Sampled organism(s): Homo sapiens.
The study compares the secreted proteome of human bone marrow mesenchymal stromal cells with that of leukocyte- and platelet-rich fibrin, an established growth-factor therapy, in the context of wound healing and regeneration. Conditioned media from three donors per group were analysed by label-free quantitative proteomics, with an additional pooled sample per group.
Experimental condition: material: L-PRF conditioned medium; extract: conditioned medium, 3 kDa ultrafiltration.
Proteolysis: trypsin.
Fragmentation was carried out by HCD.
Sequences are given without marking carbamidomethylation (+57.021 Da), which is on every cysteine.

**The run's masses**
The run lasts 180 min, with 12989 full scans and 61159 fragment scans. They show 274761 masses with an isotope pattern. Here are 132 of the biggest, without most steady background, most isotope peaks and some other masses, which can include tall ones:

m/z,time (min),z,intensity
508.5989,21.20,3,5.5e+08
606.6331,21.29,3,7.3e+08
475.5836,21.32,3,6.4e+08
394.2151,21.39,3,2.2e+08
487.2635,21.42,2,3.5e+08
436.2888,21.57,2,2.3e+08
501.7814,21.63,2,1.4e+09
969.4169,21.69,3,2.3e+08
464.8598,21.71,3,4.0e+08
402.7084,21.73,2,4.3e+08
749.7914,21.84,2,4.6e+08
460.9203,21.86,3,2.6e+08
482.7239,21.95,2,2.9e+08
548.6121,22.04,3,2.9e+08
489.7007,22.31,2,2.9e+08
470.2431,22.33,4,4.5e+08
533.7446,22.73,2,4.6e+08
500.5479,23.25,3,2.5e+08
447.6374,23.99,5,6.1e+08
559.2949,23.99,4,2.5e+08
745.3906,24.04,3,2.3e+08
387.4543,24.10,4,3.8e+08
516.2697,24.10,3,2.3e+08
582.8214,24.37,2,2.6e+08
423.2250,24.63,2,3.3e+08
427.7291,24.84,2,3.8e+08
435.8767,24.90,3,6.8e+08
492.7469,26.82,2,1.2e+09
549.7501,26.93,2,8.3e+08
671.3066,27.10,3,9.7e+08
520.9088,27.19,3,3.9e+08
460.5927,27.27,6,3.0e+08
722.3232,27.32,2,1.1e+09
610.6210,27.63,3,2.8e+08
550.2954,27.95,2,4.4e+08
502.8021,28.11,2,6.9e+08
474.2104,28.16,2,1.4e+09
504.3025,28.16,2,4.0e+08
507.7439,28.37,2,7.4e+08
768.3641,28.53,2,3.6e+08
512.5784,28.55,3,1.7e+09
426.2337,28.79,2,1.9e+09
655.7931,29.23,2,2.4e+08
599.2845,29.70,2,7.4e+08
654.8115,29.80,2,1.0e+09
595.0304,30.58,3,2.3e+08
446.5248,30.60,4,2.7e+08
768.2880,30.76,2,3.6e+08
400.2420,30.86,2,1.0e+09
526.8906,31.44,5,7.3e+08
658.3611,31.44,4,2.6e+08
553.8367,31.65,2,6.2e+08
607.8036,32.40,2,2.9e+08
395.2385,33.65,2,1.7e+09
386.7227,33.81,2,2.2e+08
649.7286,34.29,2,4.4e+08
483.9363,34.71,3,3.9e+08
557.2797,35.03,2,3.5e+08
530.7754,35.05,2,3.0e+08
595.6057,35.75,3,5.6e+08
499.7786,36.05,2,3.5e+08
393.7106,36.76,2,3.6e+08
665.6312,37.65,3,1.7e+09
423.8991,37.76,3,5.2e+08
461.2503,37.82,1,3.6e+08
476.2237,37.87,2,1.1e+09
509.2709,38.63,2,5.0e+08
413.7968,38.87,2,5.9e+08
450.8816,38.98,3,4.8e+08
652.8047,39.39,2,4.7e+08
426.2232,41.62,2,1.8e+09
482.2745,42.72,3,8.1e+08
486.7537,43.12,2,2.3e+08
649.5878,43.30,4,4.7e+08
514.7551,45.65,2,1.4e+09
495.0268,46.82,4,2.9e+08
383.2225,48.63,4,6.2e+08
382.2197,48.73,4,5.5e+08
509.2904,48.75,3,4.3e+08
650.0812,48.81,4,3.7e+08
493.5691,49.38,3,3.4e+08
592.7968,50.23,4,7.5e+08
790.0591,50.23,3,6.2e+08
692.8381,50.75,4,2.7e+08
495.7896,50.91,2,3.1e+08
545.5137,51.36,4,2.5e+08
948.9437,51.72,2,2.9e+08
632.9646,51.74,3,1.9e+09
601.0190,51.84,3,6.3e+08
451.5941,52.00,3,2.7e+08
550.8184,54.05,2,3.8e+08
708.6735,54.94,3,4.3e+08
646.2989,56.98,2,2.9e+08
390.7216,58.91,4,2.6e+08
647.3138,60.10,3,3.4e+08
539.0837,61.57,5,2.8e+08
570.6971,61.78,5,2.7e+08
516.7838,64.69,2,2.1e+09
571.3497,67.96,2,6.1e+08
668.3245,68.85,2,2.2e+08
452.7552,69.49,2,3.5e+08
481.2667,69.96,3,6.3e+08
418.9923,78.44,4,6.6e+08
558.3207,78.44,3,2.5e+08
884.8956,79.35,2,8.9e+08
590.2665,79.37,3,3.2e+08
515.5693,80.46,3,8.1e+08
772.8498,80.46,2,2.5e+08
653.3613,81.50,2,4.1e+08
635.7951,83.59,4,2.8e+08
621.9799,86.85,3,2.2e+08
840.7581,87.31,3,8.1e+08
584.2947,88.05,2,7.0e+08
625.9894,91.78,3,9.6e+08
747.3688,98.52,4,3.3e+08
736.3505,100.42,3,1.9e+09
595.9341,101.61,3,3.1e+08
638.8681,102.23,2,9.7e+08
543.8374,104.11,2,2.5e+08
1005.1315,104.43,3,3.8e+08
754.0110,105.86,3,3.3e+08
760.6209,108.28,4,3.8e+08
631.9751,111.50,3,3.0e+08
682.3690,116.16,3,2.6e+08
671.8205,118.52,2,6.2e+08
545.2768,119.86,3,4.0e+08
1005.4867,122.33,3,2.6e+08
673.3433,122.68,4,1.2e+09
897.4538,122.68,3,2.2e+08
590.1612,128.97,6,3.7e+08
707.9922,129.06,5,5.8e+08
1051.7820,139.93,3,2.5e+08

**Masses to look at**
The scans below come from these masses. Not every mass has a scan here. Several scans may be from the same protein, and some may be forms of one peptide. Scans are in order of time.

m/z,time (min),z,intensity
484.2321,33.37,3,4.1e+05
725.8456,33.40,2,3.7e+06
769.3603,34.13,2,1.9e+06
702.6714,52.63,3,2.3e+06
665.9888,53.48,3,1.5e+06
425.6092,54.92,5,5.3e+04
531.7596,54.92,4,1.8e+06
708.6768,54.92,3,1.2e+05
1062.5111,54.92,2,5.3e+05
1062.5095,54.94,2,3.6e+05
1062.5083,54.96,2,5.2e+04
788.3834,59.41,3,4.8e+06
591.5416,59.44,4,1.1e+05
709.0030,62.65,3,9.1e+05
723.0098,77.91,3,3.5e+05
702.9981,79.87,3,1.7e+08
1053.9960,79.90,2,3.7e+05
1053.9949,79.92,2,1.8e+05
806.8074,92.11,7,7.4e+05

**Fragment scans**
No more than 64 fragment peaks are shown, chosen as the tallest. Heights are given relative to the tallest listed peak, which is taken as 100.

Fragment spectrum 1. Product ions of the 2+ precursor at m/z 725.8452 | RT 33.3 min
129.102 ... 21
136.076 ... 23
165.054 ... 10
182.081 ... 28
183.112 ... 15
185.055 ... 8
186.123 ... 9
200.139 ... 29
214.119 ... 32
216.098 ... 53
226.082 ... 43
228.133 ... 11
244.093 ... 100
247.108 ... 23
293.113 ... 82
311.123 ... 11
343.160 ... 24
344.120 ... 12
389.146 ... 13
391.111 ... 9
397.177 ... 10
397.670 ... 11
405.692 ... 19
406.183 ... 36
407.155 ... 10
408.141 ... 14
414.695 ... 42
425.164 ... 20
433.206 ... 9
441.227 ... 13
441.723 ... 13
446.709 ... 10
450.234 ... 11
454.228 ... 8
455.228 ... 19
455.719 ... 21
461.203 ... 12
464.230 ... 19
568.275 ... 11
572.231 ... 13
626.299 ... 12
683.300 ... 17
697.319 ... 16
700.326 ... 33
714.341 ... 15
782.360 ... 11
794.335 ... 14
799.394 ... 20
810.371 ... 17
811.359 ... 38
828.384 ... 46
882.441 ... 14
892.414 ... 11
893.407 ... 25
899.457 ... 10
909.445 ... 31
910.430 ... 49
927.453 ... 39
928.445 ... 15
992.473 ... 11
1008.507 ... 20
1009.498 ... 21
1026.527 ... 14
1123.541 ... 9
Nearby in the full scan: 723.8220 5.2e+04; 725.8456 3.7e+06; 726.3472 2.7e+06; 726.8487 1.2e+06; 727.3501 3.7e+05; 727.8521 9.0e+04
Matched peaks:
mz,ion
182.081,y1
311.123,y2
425.164,y3
228.133,b2
714.341,b6
828.384,b7
414.695,b7 2+
927.453,b8
464.230,b8 2+
1026.527,b9
293.113,y2-H2O
407.155,y3-H2O
408.141,y3-NH3
454.228,b4-NH3
568.275,b5-NH3
697.319,b6-NH3
810.371,b7-H2O
811.359,b7-NH3
405.692,b7-H2O 2+
406.183,b7-NH3 2+
909.445,b8-H2O
910.430,b8-NH3
455.228,b8-H2O 2+
455.719,b8-NH3 2+
1008.507,b9-H2O
1009.498,b9-NH3
1123.541,b10-NH3
626.299,b11-H2O 2+
200.139,a2
899.457,a8
186.123,int NV-CO
214.119,int NV
216.098,int NE-CO
226.082,int NE-H2O
244.093,int NE
343.160,int ENV
136.076,imm Y
Plausible peptides:
1. QVKDNENVVNEY, very high, 99%
From: Fibrinogen beta chain (FGB, P02675)

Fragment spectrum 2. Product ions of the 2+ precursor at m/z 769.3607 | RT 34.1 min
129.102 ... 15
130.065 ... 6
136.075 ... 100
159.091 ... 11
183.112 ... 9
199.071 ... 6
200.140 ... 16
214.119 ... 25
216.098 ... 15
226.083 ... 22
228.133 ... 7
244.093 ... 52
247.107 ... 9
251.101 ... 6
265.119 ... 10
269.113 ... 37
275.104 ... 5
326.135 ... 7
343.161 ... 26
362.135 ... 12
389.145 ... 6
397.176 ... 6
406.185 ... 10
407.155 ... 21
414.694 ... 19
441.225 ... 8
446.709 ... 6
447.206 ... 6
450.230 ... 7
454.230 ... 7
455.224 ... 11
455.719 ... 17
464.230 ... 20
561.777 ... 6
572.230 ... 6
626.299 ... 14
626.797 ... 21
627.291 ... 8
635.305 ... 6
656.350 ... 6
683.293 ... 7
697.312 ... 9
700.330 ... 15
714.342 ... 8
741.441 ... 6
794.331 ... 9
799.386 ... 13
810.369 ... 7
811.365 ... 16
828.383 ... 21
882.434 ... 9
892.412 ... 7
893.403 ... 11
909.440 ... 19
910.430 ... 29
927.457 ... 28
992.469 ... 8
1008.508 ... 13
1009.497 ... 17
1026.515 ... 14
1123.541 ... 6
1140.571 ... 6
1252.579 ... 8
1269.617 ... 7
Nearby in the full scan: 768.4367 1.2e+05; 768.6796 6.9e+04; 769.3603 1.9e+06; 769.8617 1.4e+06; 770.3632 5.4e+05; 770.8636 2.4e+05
Relative to scan 1, this peptide measures about 87.03 Da heavier. Recurring here: scan 1's b2, b6, b7, b7 2+, b8, b8 2+ and b9. Moved by the same mass: that scan's y1 to 269.113 (y2 here).
Matched peaks:
mz,ion
269.113,y2
228.133,b2
714.342,b6
828.383,b7
414.694,b7 2+
927.457,b8
464.230,b8 2+
1026.515,b9
1140.571,b10
1269.617,b11
635.305,b11 2+
251.101,y2-H2O
454.230,b4-NH3
697.312,b6-NH3
810.369,b7-H2O
811.365,b7-NH3
406.185,b7-NH3 2+
909.440,b8-H2O
910.430,b8-NH3
455.224,b8-H2O 2+
455.719,b8-NH3 2+
1008.508,b9-H2O
1009.497,b9-NH3
1123.541,b10-NH3
561.777,b10-H2O 2+
1252.579,b11-NH3
626.299,b11-H2O 2+
626.797,b11-NH3 2+
200.140,a2
214.119,int NV
216.098,int NE-CO
226.083,int NE-H2O
244.093,int NE
343.161,int ENV
389.145,int NEY-H2O
407.155,int NEY
136.075,imm Y
Plausible peptides:
1. QVKDNENVVNEYS, very high, 98%
From: Fibrinogen beta chain (FGB, P02675)

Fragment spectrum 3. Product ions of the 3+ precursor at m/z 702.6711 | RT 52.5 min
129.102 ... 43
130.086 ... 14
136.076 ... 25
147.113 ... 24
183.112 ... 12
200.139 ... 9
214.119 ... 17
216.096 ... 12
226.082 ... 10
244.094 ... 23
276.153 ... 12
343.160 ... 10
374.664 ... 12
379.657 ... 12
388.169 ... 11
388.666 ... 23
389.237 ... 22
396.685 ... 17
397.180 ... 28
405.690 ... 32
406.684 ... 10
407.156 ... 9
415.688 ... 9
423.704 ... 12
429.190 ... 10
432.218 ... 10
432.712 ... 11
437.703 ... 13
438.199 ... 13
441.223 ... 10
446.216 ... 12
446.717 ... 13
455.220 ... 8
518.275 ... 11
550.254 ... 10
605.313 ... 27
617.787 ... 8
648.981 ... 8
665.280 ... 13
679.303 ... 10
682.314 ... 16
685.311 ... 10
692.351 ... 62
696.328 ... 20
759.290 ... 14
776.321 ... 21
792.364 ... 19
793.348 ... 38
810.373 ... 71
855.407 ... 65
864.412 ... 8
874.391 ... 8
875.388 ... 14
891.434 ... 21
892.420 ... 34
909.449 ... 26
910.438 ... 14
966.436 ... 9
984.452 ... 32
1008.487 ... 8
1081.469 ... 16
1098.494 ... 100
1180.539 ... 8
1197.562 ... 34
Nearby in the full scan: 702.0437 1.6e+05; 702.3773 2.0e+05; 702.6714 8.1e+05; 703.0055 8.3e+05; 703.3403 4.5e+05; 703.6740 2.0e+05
Matched peaks:
mz,ion
147.113,y1
276.153,y2
389.237,y3
518.275,y4
605.313,y5
692.351,y6
855.407,y7
984.452,y8
1098.494,y9
1197.562,y10
696.328,b6
810.373,b7
405.690,b7 2+
909.449,b8
455.220,b8 2+
129.102,y1-H2O
130.086,y1-NH3
966.436,y8-H2O
1081.469,y9-NH3
1180.539,y10-NH3
550.254,b5-NH3
679.303,b6-NH3
792.364,b7-H2O
793.348,b7-NH3
396.685,b7-H2O 2+
397.180,b7-NH3 2+
891.434,b8-H2O
892.420,b8-NH3
446.216,b8-H2O 2+
446.717,b8-NH3 2+
617.787,b11-NH3 2+
200.139,a2
214.119,int NV
216.096,int NE-CO
226.082,int NE-H2O
244.094,int NE
343.160,int ENV
407.156,int NEY
136.076,imm Y
Plausible peptides:
1. QVKD(-18.01)NENVVNEYSSELEK, moderate, 70%
2. QVKDNE(-18.01)NVVNEYSSELEK, very low, 10%
The site of the modification is ambiguous.
From: Fibrinogen beta chain (FGB, P02675), if the peptide is right

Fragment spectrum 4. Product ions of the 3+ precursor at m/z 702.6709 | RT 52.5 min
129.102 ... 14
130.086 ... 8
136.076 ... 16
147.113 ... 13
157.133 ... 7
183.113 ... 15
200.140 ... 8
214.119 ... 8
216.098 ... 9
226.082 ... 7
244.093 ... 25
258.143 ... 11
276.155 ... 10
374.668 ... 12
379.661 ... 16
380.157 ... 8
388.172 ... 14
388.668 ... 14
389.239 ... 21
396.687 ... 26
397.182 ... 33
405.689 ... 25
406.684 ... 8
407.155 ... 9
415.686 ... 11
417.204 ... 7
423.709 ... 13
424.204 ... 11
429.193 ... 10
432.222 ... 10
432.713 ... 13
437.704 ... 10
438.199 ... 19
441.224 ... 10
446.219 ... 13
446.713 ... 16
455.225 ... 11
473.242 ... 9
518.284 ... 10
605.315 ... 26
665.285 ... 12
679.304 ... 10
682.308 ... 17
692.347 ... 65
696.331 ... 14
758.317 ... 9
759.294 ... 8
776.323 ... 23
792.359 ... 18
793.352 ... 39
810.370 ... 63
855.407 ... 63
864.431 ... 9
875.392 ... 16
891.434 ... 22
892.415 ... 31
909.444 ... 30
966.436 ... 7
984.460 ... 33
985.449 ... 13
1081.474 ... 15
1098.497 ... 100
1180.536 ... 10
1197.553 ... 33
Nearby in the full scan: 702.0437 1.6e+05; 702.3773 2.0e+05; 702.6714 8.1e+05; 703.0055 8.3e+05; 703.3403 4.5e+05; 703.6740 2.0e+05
Matched peaks:
mz,ion
147.113,y1
276.155,y2
389.239,y3
518.284,y4
605.315,y5
692.347,y6
855.407,y7
984.460,y8
1098.497,y9
1197.553,y10
696.331,b6
810.370,b7
405.689,b7 2+
909.444,b8
455.225,b8 2+
129.102,y1-H2O
130.086,y1-NH3
258.143,y2-H2O
966.436,y8-H2O
1081.474,y9-NH3
1180.536,y10-NH3
679.304,b6-NH3
792.359,b7-H2O
793.352,b7-NH3
396.687,b7-H2O 2+
397.182,b7-NH3 2+
891.434,b8-H2O
892.415,b8-NH3
446.219,b8-H2O 2+
446.713,b8-NH3 2+
200.140,a2
214.119,int NV
216.098,int NE-CO
226.082,int NE-H2O
244.093,int NE
407.155,int NEY
136.076,imm Y
Plausible peptides:
1. QVKD(-18.01)NENVVNEYSSELEK, low, 55%
2. QVKDNE(-18.01)NVVNEYSSELEK, very low, 30%
The site of the modification is ambiguous.
From: Fibrinogen beta chain (FGB, P02675)

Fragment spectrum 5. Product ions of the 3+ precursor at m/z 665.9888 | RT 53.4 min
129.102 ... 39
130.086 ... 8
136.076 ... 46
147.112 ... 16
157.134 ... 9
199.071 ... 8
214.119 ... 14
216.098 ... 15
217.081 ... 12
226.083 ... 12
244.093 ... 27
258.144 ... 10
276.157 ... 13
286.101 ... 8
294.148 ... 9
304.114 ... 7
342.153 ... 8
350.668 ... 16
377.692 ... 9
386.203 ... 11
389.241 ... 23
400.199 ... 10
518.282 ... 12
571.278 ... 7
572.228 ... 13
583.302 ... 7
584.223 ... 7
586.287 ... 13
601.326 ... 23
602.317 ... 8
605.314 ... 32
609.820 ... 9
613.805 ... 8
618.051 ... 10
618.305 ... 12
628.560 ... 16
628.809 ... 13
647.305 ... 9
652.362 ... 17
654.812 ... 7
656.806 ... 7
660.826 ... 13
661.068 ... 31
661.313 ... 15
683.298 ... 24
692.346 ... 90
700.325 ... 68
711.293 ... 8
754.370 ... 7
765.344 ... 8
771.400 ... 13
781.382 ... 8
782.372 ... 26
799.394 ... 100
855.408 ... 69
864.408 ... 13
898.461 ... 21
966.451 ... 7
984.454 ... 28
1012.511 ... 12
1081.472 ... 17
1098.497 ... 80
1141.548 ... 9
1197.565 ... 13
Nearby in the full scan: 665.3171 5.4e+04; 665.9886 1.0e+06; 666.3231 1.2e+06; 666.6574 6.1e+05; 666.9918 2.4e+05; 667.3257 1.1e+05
Matched peaks:
mz,ion
147.112,y1
276.157,y2
389.241,y3
518.282,y4
605.314,y5
692.346,y6
855.408,y7
984.454,y8
1098.497,y9
1197.565,y10
586.287,b5
700.325,b6
350.668,b6 2+
799.394,b7
400.199,b7 2+
898.461,b8
1012.511,b9
1141.548,b10
571.278,b10 2+
129.102,y1-H2O
130.086,y1-NH3
258.144,y2-H2O
966.451,y8-H2O
1081.472,y9-NH3
683.298,b6-NH3
342.153,b6-NH3 2+
781.382,b7-H2O
782.372,b7-NH3
771.400,a7
199.071,int SE-H2O
214.119,int NV
216.098,int NE-CO
217.081,int SE
226.083,int NE-H2O
244.093,int NE
286.101,int SSE-H2O
304.114,int SSE
136.076,imm Y
Plausible peptides:
1. VKDNENVVNEYSSELEK, very high, 99%
From: Fibrinogen beta chain (FGB, P02675)

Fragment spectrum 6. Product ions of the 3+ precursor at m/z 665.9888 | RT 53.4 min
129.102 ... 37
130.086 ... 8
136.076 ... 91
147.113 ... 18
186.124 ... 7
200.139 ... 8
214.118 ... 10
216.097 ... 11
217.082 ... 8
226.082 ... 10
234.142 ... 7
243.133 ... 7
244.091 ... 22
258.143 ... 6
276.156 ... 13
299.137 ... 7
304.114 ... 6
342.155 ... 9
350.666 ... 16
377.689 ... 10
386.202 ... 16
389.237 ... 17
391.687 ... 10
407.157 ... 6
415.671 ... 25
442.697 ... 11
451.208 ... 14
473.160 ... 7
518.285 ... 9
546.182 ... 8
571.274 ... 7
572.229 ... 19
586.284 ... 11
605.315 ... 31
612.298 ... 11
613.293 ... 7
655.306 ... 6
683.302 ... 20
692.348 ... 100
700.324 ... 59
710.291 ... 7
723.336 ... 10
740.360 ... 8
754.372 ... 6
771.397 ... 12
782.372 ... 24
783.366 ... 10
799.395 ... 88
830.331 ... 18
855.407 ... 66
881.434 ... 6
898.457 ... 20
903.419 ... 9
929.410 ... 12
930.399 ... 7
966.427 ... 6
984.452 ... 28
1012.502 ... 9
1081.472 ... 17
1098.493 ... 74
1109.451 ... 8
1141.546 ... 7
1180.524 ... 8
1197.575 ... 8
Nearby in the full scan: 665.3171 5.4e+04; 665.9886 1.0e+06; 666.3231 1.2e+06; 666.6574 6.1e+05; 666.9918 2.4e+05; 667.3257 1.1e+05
Same precursor as scan 5 and at about the same time. Recurring here: scan 5's y3, y4, y5, y6, y7, y8, y9 and y10.
Matched peaks:
mz,ion
147.113,y1
276.156,y2
389.237,y3
518.285,y4
605.315,y5
692.348,y6
855.407,y7
984.452,y8
1098.493,y9
1197.575,y10
586.284,b5
700.324,b6
350.666,b6 2+
799.395,b7
898.457,b8
1012.502,b9
1141.546,b10
571.274,b10 2+
129.102,y1-H2O
130.086,y1-NH3
258.143,y2-H2O
966.427,y8-H2O
1081.472,y9-NH3
1180.524,y10-NH3
683.302,b6-NH3
342.155,b6-NH3 2+
782.372,b7-NH3
391.687,b7-NH3 2+
881.434,b8-NH3
771.397,a7
186.124,int NV-CO
214.118,int NV
216.097,int NE-CO
217.082,int SE
226.082,int NE-H2O
243.133,int EL
244.091,int NE
304.114,int SSE
407.157,int NEY
473.160,int DNEN
136.076,imm Y
Plausible peptides:
1. VKDNENVVNEYSSELEK, very high, 99%
From: Fibrinogen beta chain (FGB, P02675)

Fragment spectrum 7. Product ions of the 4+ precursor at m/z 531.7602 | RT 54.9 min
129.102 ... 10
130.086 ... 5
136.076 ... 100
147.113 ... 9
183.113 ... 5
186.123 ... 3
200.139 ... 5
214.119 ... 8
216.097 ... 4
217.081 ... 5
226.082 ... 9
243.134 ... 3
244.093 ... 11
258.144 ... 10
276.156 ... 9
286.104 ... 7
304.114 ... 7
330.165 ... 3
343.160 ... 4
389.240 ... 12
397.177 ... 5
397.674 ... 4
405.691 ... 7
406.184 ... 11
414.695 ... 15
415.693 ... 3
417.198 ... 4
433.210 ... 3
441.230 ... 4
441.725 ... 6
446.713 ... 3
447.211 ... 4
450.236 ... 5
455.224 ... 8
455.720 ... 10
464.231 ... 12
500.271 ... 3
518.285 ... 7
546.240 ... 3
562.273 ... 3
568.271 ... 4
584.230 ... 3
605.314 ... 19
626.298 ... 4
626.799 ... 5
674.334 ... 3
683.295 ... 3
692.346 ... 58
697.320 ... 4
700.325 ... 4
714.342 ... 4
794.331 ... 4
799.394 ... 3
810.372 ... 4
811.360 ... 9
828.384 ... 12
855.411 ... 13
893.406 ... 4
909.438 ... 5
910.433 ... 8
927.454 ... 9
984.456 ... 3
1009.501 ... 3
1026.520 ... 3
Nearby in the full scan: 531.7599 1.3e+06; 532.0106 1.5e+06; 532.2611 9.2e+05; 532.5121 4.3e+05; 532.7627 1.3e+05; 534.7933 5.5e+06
Relative to scan 5, the neutral mass is about 128.07 Da heavier. Shared peaks include that scan's y1, y2, y3, y4, y5, y6, y7 and y8. Moved by the same mass, divided by the ion's charge: that scan's b5 to 714.342 (b6 here), b6 to 828.384 (b7 here), b6 2+ to 414.695 (b7 2+ here), b7 to 927.454 (b8 here), b7 2+ to 464.231 (b8 2+ here).
Matched peaks:
mz,ion
147.113,y1
276.156,y2
389.240,y3
518.285,y4
605.314,y5
692.346,y6
855.411,y7
984.456,y8
714.342,b6
828.384,b7
414.695,b7 2+
927.454,b8
464.231,b8 2+
1026.520,b9
129.102,y1-H2O
130.086,y1-NH3
258.144,y2-H2O
500.271,y4-H2O
674.334,y6-H2O
568.271,b5-NH3
697.320,b6-NH3
810.372,b7-H2O
811.360,b7-NH3
405.691,b7-H2O 2+
406.184,b7-NH3 2+
909.438,b8-H2O
910.433,b8-NH3
455.224,b8-H2O 2+
455.720,b8-NH3 2+
1009.501,b9-NH3
562.273,b10-NH3 2+
626.298,b11-H2O 2+
626.799,b11-NH3 2+
200.139,a2
186.123,int NV-CO
214.119,int NV
216.097,int NE-CO
217.081,int SE
226.082,int NE-H2O
243.134,int EL
244.093,int NE
286.104,int SSE-H2O
304.114,int SSE
330.165,int SEL
343.160,int ENV
417.198,int SSEL
136.076,imm Y
Plausible peptides:
1. QVKDNENVVNEYSSELEK, very high, 99%
From: Fibrinogen beta chain (FGB, P02675)

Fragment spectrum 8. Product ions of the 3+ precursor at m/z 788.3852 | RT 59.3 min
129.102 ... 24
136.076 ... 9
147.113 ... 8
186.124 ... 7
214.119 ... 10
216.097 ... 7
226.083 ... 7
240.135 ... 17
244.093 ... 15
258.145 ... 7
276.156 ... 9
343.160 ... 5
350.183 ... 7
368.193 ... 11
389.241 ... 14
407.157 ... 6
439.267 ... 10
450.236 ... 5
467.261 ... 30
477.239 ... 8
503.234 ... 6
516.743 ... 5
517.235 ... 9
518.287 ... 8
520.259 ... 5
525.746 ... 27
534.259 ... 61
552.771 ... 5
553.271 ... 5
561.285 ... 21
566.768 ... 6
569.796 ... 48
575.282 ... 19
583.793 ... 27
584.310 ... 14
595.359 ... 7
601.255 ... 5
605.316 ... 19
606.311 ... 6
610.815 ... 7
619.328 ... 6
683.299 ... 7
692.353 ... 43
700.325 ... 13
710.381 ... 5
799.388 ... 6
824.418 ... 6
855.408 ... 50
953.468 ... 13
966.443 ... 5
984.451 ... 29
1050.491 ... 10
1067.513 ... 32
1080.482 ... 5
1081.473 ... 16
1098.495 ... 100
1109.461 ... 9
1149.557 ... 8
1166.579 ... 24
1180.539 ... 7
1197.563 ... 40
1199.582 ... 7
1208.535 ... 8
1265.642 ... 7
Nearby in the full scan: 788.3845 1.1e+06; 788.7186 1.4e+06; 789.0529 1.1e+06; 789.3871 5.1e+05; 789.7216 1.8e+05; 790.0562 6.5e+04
Relative to scan 7, this peptide measures about 239.12 Da heavier. Recurring here: that scan's y1, y2, y3, y4, y5, y6, y7 and y8. Shifted by that mass, divided by the ion's charge: that scan's b6 to 953.468 (b8 here), b7 to 1067.513 (b9 here), b7 2+ to 534.259 (b9 2+ here), b8 to 1166.579 (b10 here), b8 2+ to 583.793 (b10 2+ here).
Matched peaks:
mz,ion
147.113,y1
276.156,y2
389.241,y3
518.287,y4
605.316,y5
692.353,y6
855.408,y7
984.451,y8
1098.495,y9
1197.563,y10
240.135,b2
368.193,b3
467.261,b4
595.359,b5
710.381,b6
953.468,b8
477.239,b8 2+
1067.513,b9
534.259,b9 2+
1166.579,b10
583.793,b10 2+
1265.642,b11
129.102,y1-H2O
258.145,y2-H2O
966.443,y8-H2O
1080.482,y9-H2O
1081.473,y9-NH3
1180.539,y10-NH3
350.183,b3-H2O
450.236,b4-NH3
1050.491,b9-NH3
525.746,b9-NH3 2+
1149.557,b10-NH3
575.282,b10-NH3 2+
439.267,a4
186.124,int NV-CO
214.119,int NV
216.097,int NE-CO
226.083,int NE-H2O
244.093,int NE
343.160,int ENV
407.157,int NEY
136.076,imm Y
Plausible peptides:
1. (-17.03)-QKQVKDNENVVNEYSSELEK, very high, 99%
From: Fibrinogen beta chain (FGB, P02675)

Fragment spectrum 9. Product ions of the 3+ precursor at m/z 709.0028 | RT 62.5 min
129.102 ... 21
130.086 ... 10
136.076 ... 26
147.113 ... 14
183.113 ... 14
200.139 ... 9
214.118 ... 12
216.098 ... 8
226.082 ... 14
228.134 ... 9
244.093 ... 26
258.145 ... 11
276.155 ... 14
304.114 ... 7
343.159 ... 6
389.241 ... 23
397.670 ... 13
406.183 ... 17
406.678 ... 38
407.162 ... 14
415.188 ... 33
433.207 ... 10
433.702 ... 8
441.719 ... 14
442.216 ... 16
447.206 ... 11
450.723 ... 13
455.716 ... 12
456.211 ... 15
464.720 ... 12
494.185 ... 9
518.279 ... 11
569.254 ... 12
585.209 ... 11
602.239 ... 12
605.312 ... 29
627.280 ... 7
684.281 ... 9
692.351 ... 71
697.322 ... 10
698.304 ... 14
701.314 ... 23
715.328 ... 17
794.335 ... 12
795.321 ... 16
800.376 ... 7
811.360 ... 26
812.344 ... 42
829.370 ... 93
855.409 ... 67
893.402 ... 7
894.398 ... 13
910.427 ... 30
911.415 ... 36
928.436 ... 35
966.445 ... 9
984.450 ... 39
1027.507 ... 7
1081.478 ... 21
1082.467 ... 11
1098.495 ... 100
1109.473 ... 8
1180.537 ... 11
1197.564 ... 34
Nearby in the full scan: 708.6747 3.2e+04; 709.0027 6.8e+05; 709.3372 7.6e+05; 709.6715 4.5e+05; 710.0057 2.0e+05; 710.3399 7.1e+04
Against scan 7, the neutral mass is about 0.97 Da heavier. Recurring here: scan 7's y1, y2, y3, y4, y5, y6, y7 and y8. Shifted by that mass, divided by the ion's charge: that scan's b6 to 715.328, b7 to 829.370, b7 2+ to 415.188, b8 to 928.436, b8 2+ to 464.720.
Matched peaks:
mz,ion
147.113,y1
276.155,y2
389.241,y3
518.279,y4
605.312,y5
692.351,y6
855.409,y7
984.450,y8
1098.495,y9
1197.564,y10
228.134,b2
715.328,b6
829.370,b7
415.188,b7 2+
928.436,b8
464.720,b8 2+
1027.507,b9
129.102,y1-H2O
130.086,y1-NH3
258.145,y2-H2O
966.445,y8-H2O
1081.478,y9-NH3
1180.537,y10-NH3
569.254,b5-NH3
697.322,b6-H2O
698.304,b6-NH3
811.360,b7-H2O
812.344,b7-NH3
406.183,b7-H2O 2+
406.678,b7-NH3 2+
910.427,b8-H2O
911.415,b8-NH3
455.716,b8-H2O 2+
456.211,b8-NH3 2+
627.280,b11-NH3 2+
200.139,a2
214.118,int NV
216.098,int EN-CO
226.082,int EN-H2O
244.093,int EN
304.114,int SSE
343.159,int ENV
494.185,int NEYS
136.076,imm Y
Plausible peptides:
1. QVKDN(+0.98)ENVVNEYSSELEK, high, 85%
2. Q(+0.98)VKDNENVVNEYSSELEK, very low, 5%
The site of the modification is ambiguous.
From: Fibrinogen beta chain (FGB, P02675)

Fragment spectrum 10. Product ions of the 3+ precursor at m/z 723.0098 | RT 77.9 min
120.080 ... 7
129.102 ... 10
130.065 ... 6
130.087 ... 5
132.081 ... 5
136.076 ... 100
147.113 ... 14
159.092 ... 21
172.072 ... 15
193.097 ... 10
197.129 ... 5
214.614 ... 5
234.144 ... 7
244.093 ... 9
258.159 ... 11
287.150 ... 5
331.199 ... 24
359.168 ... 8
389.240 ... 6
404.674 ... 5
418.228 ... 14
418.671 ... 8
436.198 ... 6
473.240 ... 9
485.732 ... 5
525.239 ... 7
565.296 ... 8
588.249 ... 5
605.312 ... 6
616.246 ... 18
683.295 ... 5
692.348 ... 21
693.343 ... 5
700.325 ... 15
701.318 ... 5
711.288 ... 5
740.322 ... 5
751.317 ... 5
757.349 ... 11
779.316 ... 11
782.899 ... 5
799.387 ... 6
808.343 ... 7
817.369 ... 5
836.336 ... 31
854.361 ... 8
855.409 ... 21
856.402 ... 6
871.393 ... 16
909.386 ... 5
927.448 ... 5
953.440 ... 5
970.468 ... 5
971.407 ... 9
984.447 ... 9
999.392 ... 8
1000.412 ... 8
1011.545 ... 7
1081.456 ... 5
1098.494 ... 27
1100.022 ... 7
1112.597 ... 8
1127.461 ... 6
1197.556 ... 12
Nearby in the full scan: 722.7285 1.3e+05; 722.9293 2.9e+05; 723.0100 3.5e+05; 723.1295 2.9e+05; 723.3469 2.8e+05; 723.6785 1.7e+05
Compared with scan 7, the neutral mass is about 43.00 Da heavier. The peaks in common include that scan's y1, y3, y5, y6, y7 and y8. Moved by the same mass, divided by the ion's charge: scan 7's b6 to 757.349, b7 to 871.393, b7 2+ to 436.198, b8 to 970.468, b8 2+ to 485.732.
Matched peaks:
mz,ion
147.113,y1
389.240,y3
605.312,y5
692.348,y6
855.409,y7
984.447,y8
1098.494,y9
1197.556,y10
172.072,b1
757.349,b6
871.393,b7
436.198,b7 2+
970.468,b8
485.732,b8 2+
129.102,y1-H2O
130.087,y1-NH3
1081.456,y9-NH3
740.322,b6-NH3
854.361,b7-NH3
953.440,b8-NH3
244.093,int NE
136.076,imm Y
Plausible peptides:
1. (+43.01)-QVKDNENVVNEYSSELEK, high, 85%
From: Fibrinogen beta chain (FGB, P02675)

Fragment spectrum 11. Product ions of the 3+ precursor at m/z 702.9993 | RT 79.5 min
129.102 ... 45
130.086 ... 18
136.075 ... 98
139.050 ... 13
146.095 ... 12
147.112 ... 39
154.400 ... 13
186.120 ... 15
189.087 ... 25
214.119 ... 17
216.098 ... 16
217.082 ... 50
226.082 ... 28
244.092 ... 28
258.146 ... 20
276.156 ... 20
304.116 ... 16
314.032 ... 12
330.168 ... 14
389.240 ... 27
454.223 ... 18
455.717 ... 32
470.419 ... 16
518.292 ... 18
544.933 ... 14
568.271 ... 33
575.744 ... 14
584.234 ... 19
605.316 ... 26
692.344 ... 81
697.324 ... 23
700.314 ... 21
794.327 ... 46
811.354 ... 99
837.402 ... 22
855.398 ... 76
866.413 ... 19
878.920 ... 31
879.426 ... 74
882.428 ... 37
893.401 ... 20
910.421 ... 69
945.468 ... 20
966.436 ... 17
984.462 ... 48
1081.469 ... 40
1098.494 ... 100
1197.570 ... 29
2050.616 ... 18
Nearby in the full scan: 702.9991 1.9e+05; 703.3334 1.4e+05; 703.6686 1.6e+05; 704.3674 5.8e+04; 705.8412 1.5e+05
Compared with scan 7, the neutral mass is about 17.04 Da lighter. The peaks in common include scan 7's y1, y2, y3, y4, y5, y6, y7 and y8. Shifted by that mass, divided by the ion's charge: that scan's b6 to 697.324, b7 to 811.354, b8 to 910.421, b8 2+ to 455.717.
Matched peaks:
mz,ion
147.112,y1
276.156,y2
389.240,y3
518.292,y4
605.316,y5
692.344,y6
855.398,y7
984.462,y8
1098.494,y9
1197.570,y10
454.223,b4
568.271,b5
697.324,b6
811.354,b7
910.421,b8
455.717,b8 2+
129.102,y1-H2O
130.086,y1-NH3
258.146,y2-H2O
186.120,y3-H2O 2+
837.402,y7-H2O
966.436,y8-H2O
1081.469,y9-NH3
794.327,b7-NH3
893.401,b8-NH3
882.428,a8
189.087,int SE-CO
214.119,int NV
216.098,int NE-CO
217.082,int SE
226.082,int NE-H2O
244.092,int NE
304.116,int SSE
330.168,int SEL
136.075,imm Y
Plausible peptides:
1. (-17.03)-QVKDNENVVNEYSSELEK, very high, 99%
From: Fibrinogen beta chain (FGB, P02675)

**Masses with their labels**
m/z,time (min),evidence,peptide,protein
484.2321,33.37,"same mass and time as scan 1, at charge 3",QVKDNENVVNEY,FGB
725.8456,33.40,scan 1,QVKDNENVVNEY,FGB
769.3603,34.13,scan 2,QVKDNENVVNEYS,FGB
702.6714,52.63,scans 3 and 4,QVKD(-18.01)NENVVNEYSSELEK (uncertain),"FGB, if the peptide is right"
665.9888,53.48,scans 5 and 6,VKDNENVVNEYSSELEK,FGB
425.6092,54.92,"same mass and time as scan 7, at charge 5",QVKDNENVVNEYSSELEK,FGB
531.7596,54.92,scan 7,QVKDNENVVNEYSSELEK,FGB
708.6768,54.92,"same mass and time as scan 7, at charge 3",QVKDNENVVNEYSSELEK,FGB
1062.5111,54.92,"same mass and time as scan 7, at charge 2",QVKDNENVVNEYSSELEK,FGB
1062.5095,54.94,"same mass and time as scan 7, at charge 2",QVKDNENVVNEYSSELEK,FGB
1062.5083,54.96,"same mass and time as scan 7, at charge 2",QVKDNENVVNEYSSELEK,FGB
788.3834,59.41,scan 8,(-17.03)-QKQVKDNENVVNEYSSELEK,FGB
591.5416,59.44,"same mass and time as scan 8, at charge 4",(-17.03)-QKQVKDNENVVNEYSSELEK,FGB
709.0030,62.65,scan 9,QVKDN(+0.98)ENVVNEYSSELEK (site uncertain),FGB
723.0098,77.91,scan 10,(+43.01)-QVKDNENVVNEYSSELEK,FGB
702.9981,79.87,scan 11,(-17.03)-QVKDNENVVNEYSSELEK,FGB
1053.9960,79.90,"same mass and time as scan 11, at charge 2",(-17.03)-QVKDNENVVNEYSSELEK,FGB
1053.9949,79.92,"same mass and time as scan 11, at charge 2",(-17.03)-QVKDNENVVNEYSSELEK,FGB
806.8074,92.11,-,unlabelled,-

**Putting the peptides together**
- Scans 1, 2, 4, 5, 6, 7, 8, 9, 10 and 11: 5 peptides of Fibrinogen beta chain (FGB, P02675). These scans cover residues 159-178 of its 491 residues. Scan 3 may belong here too.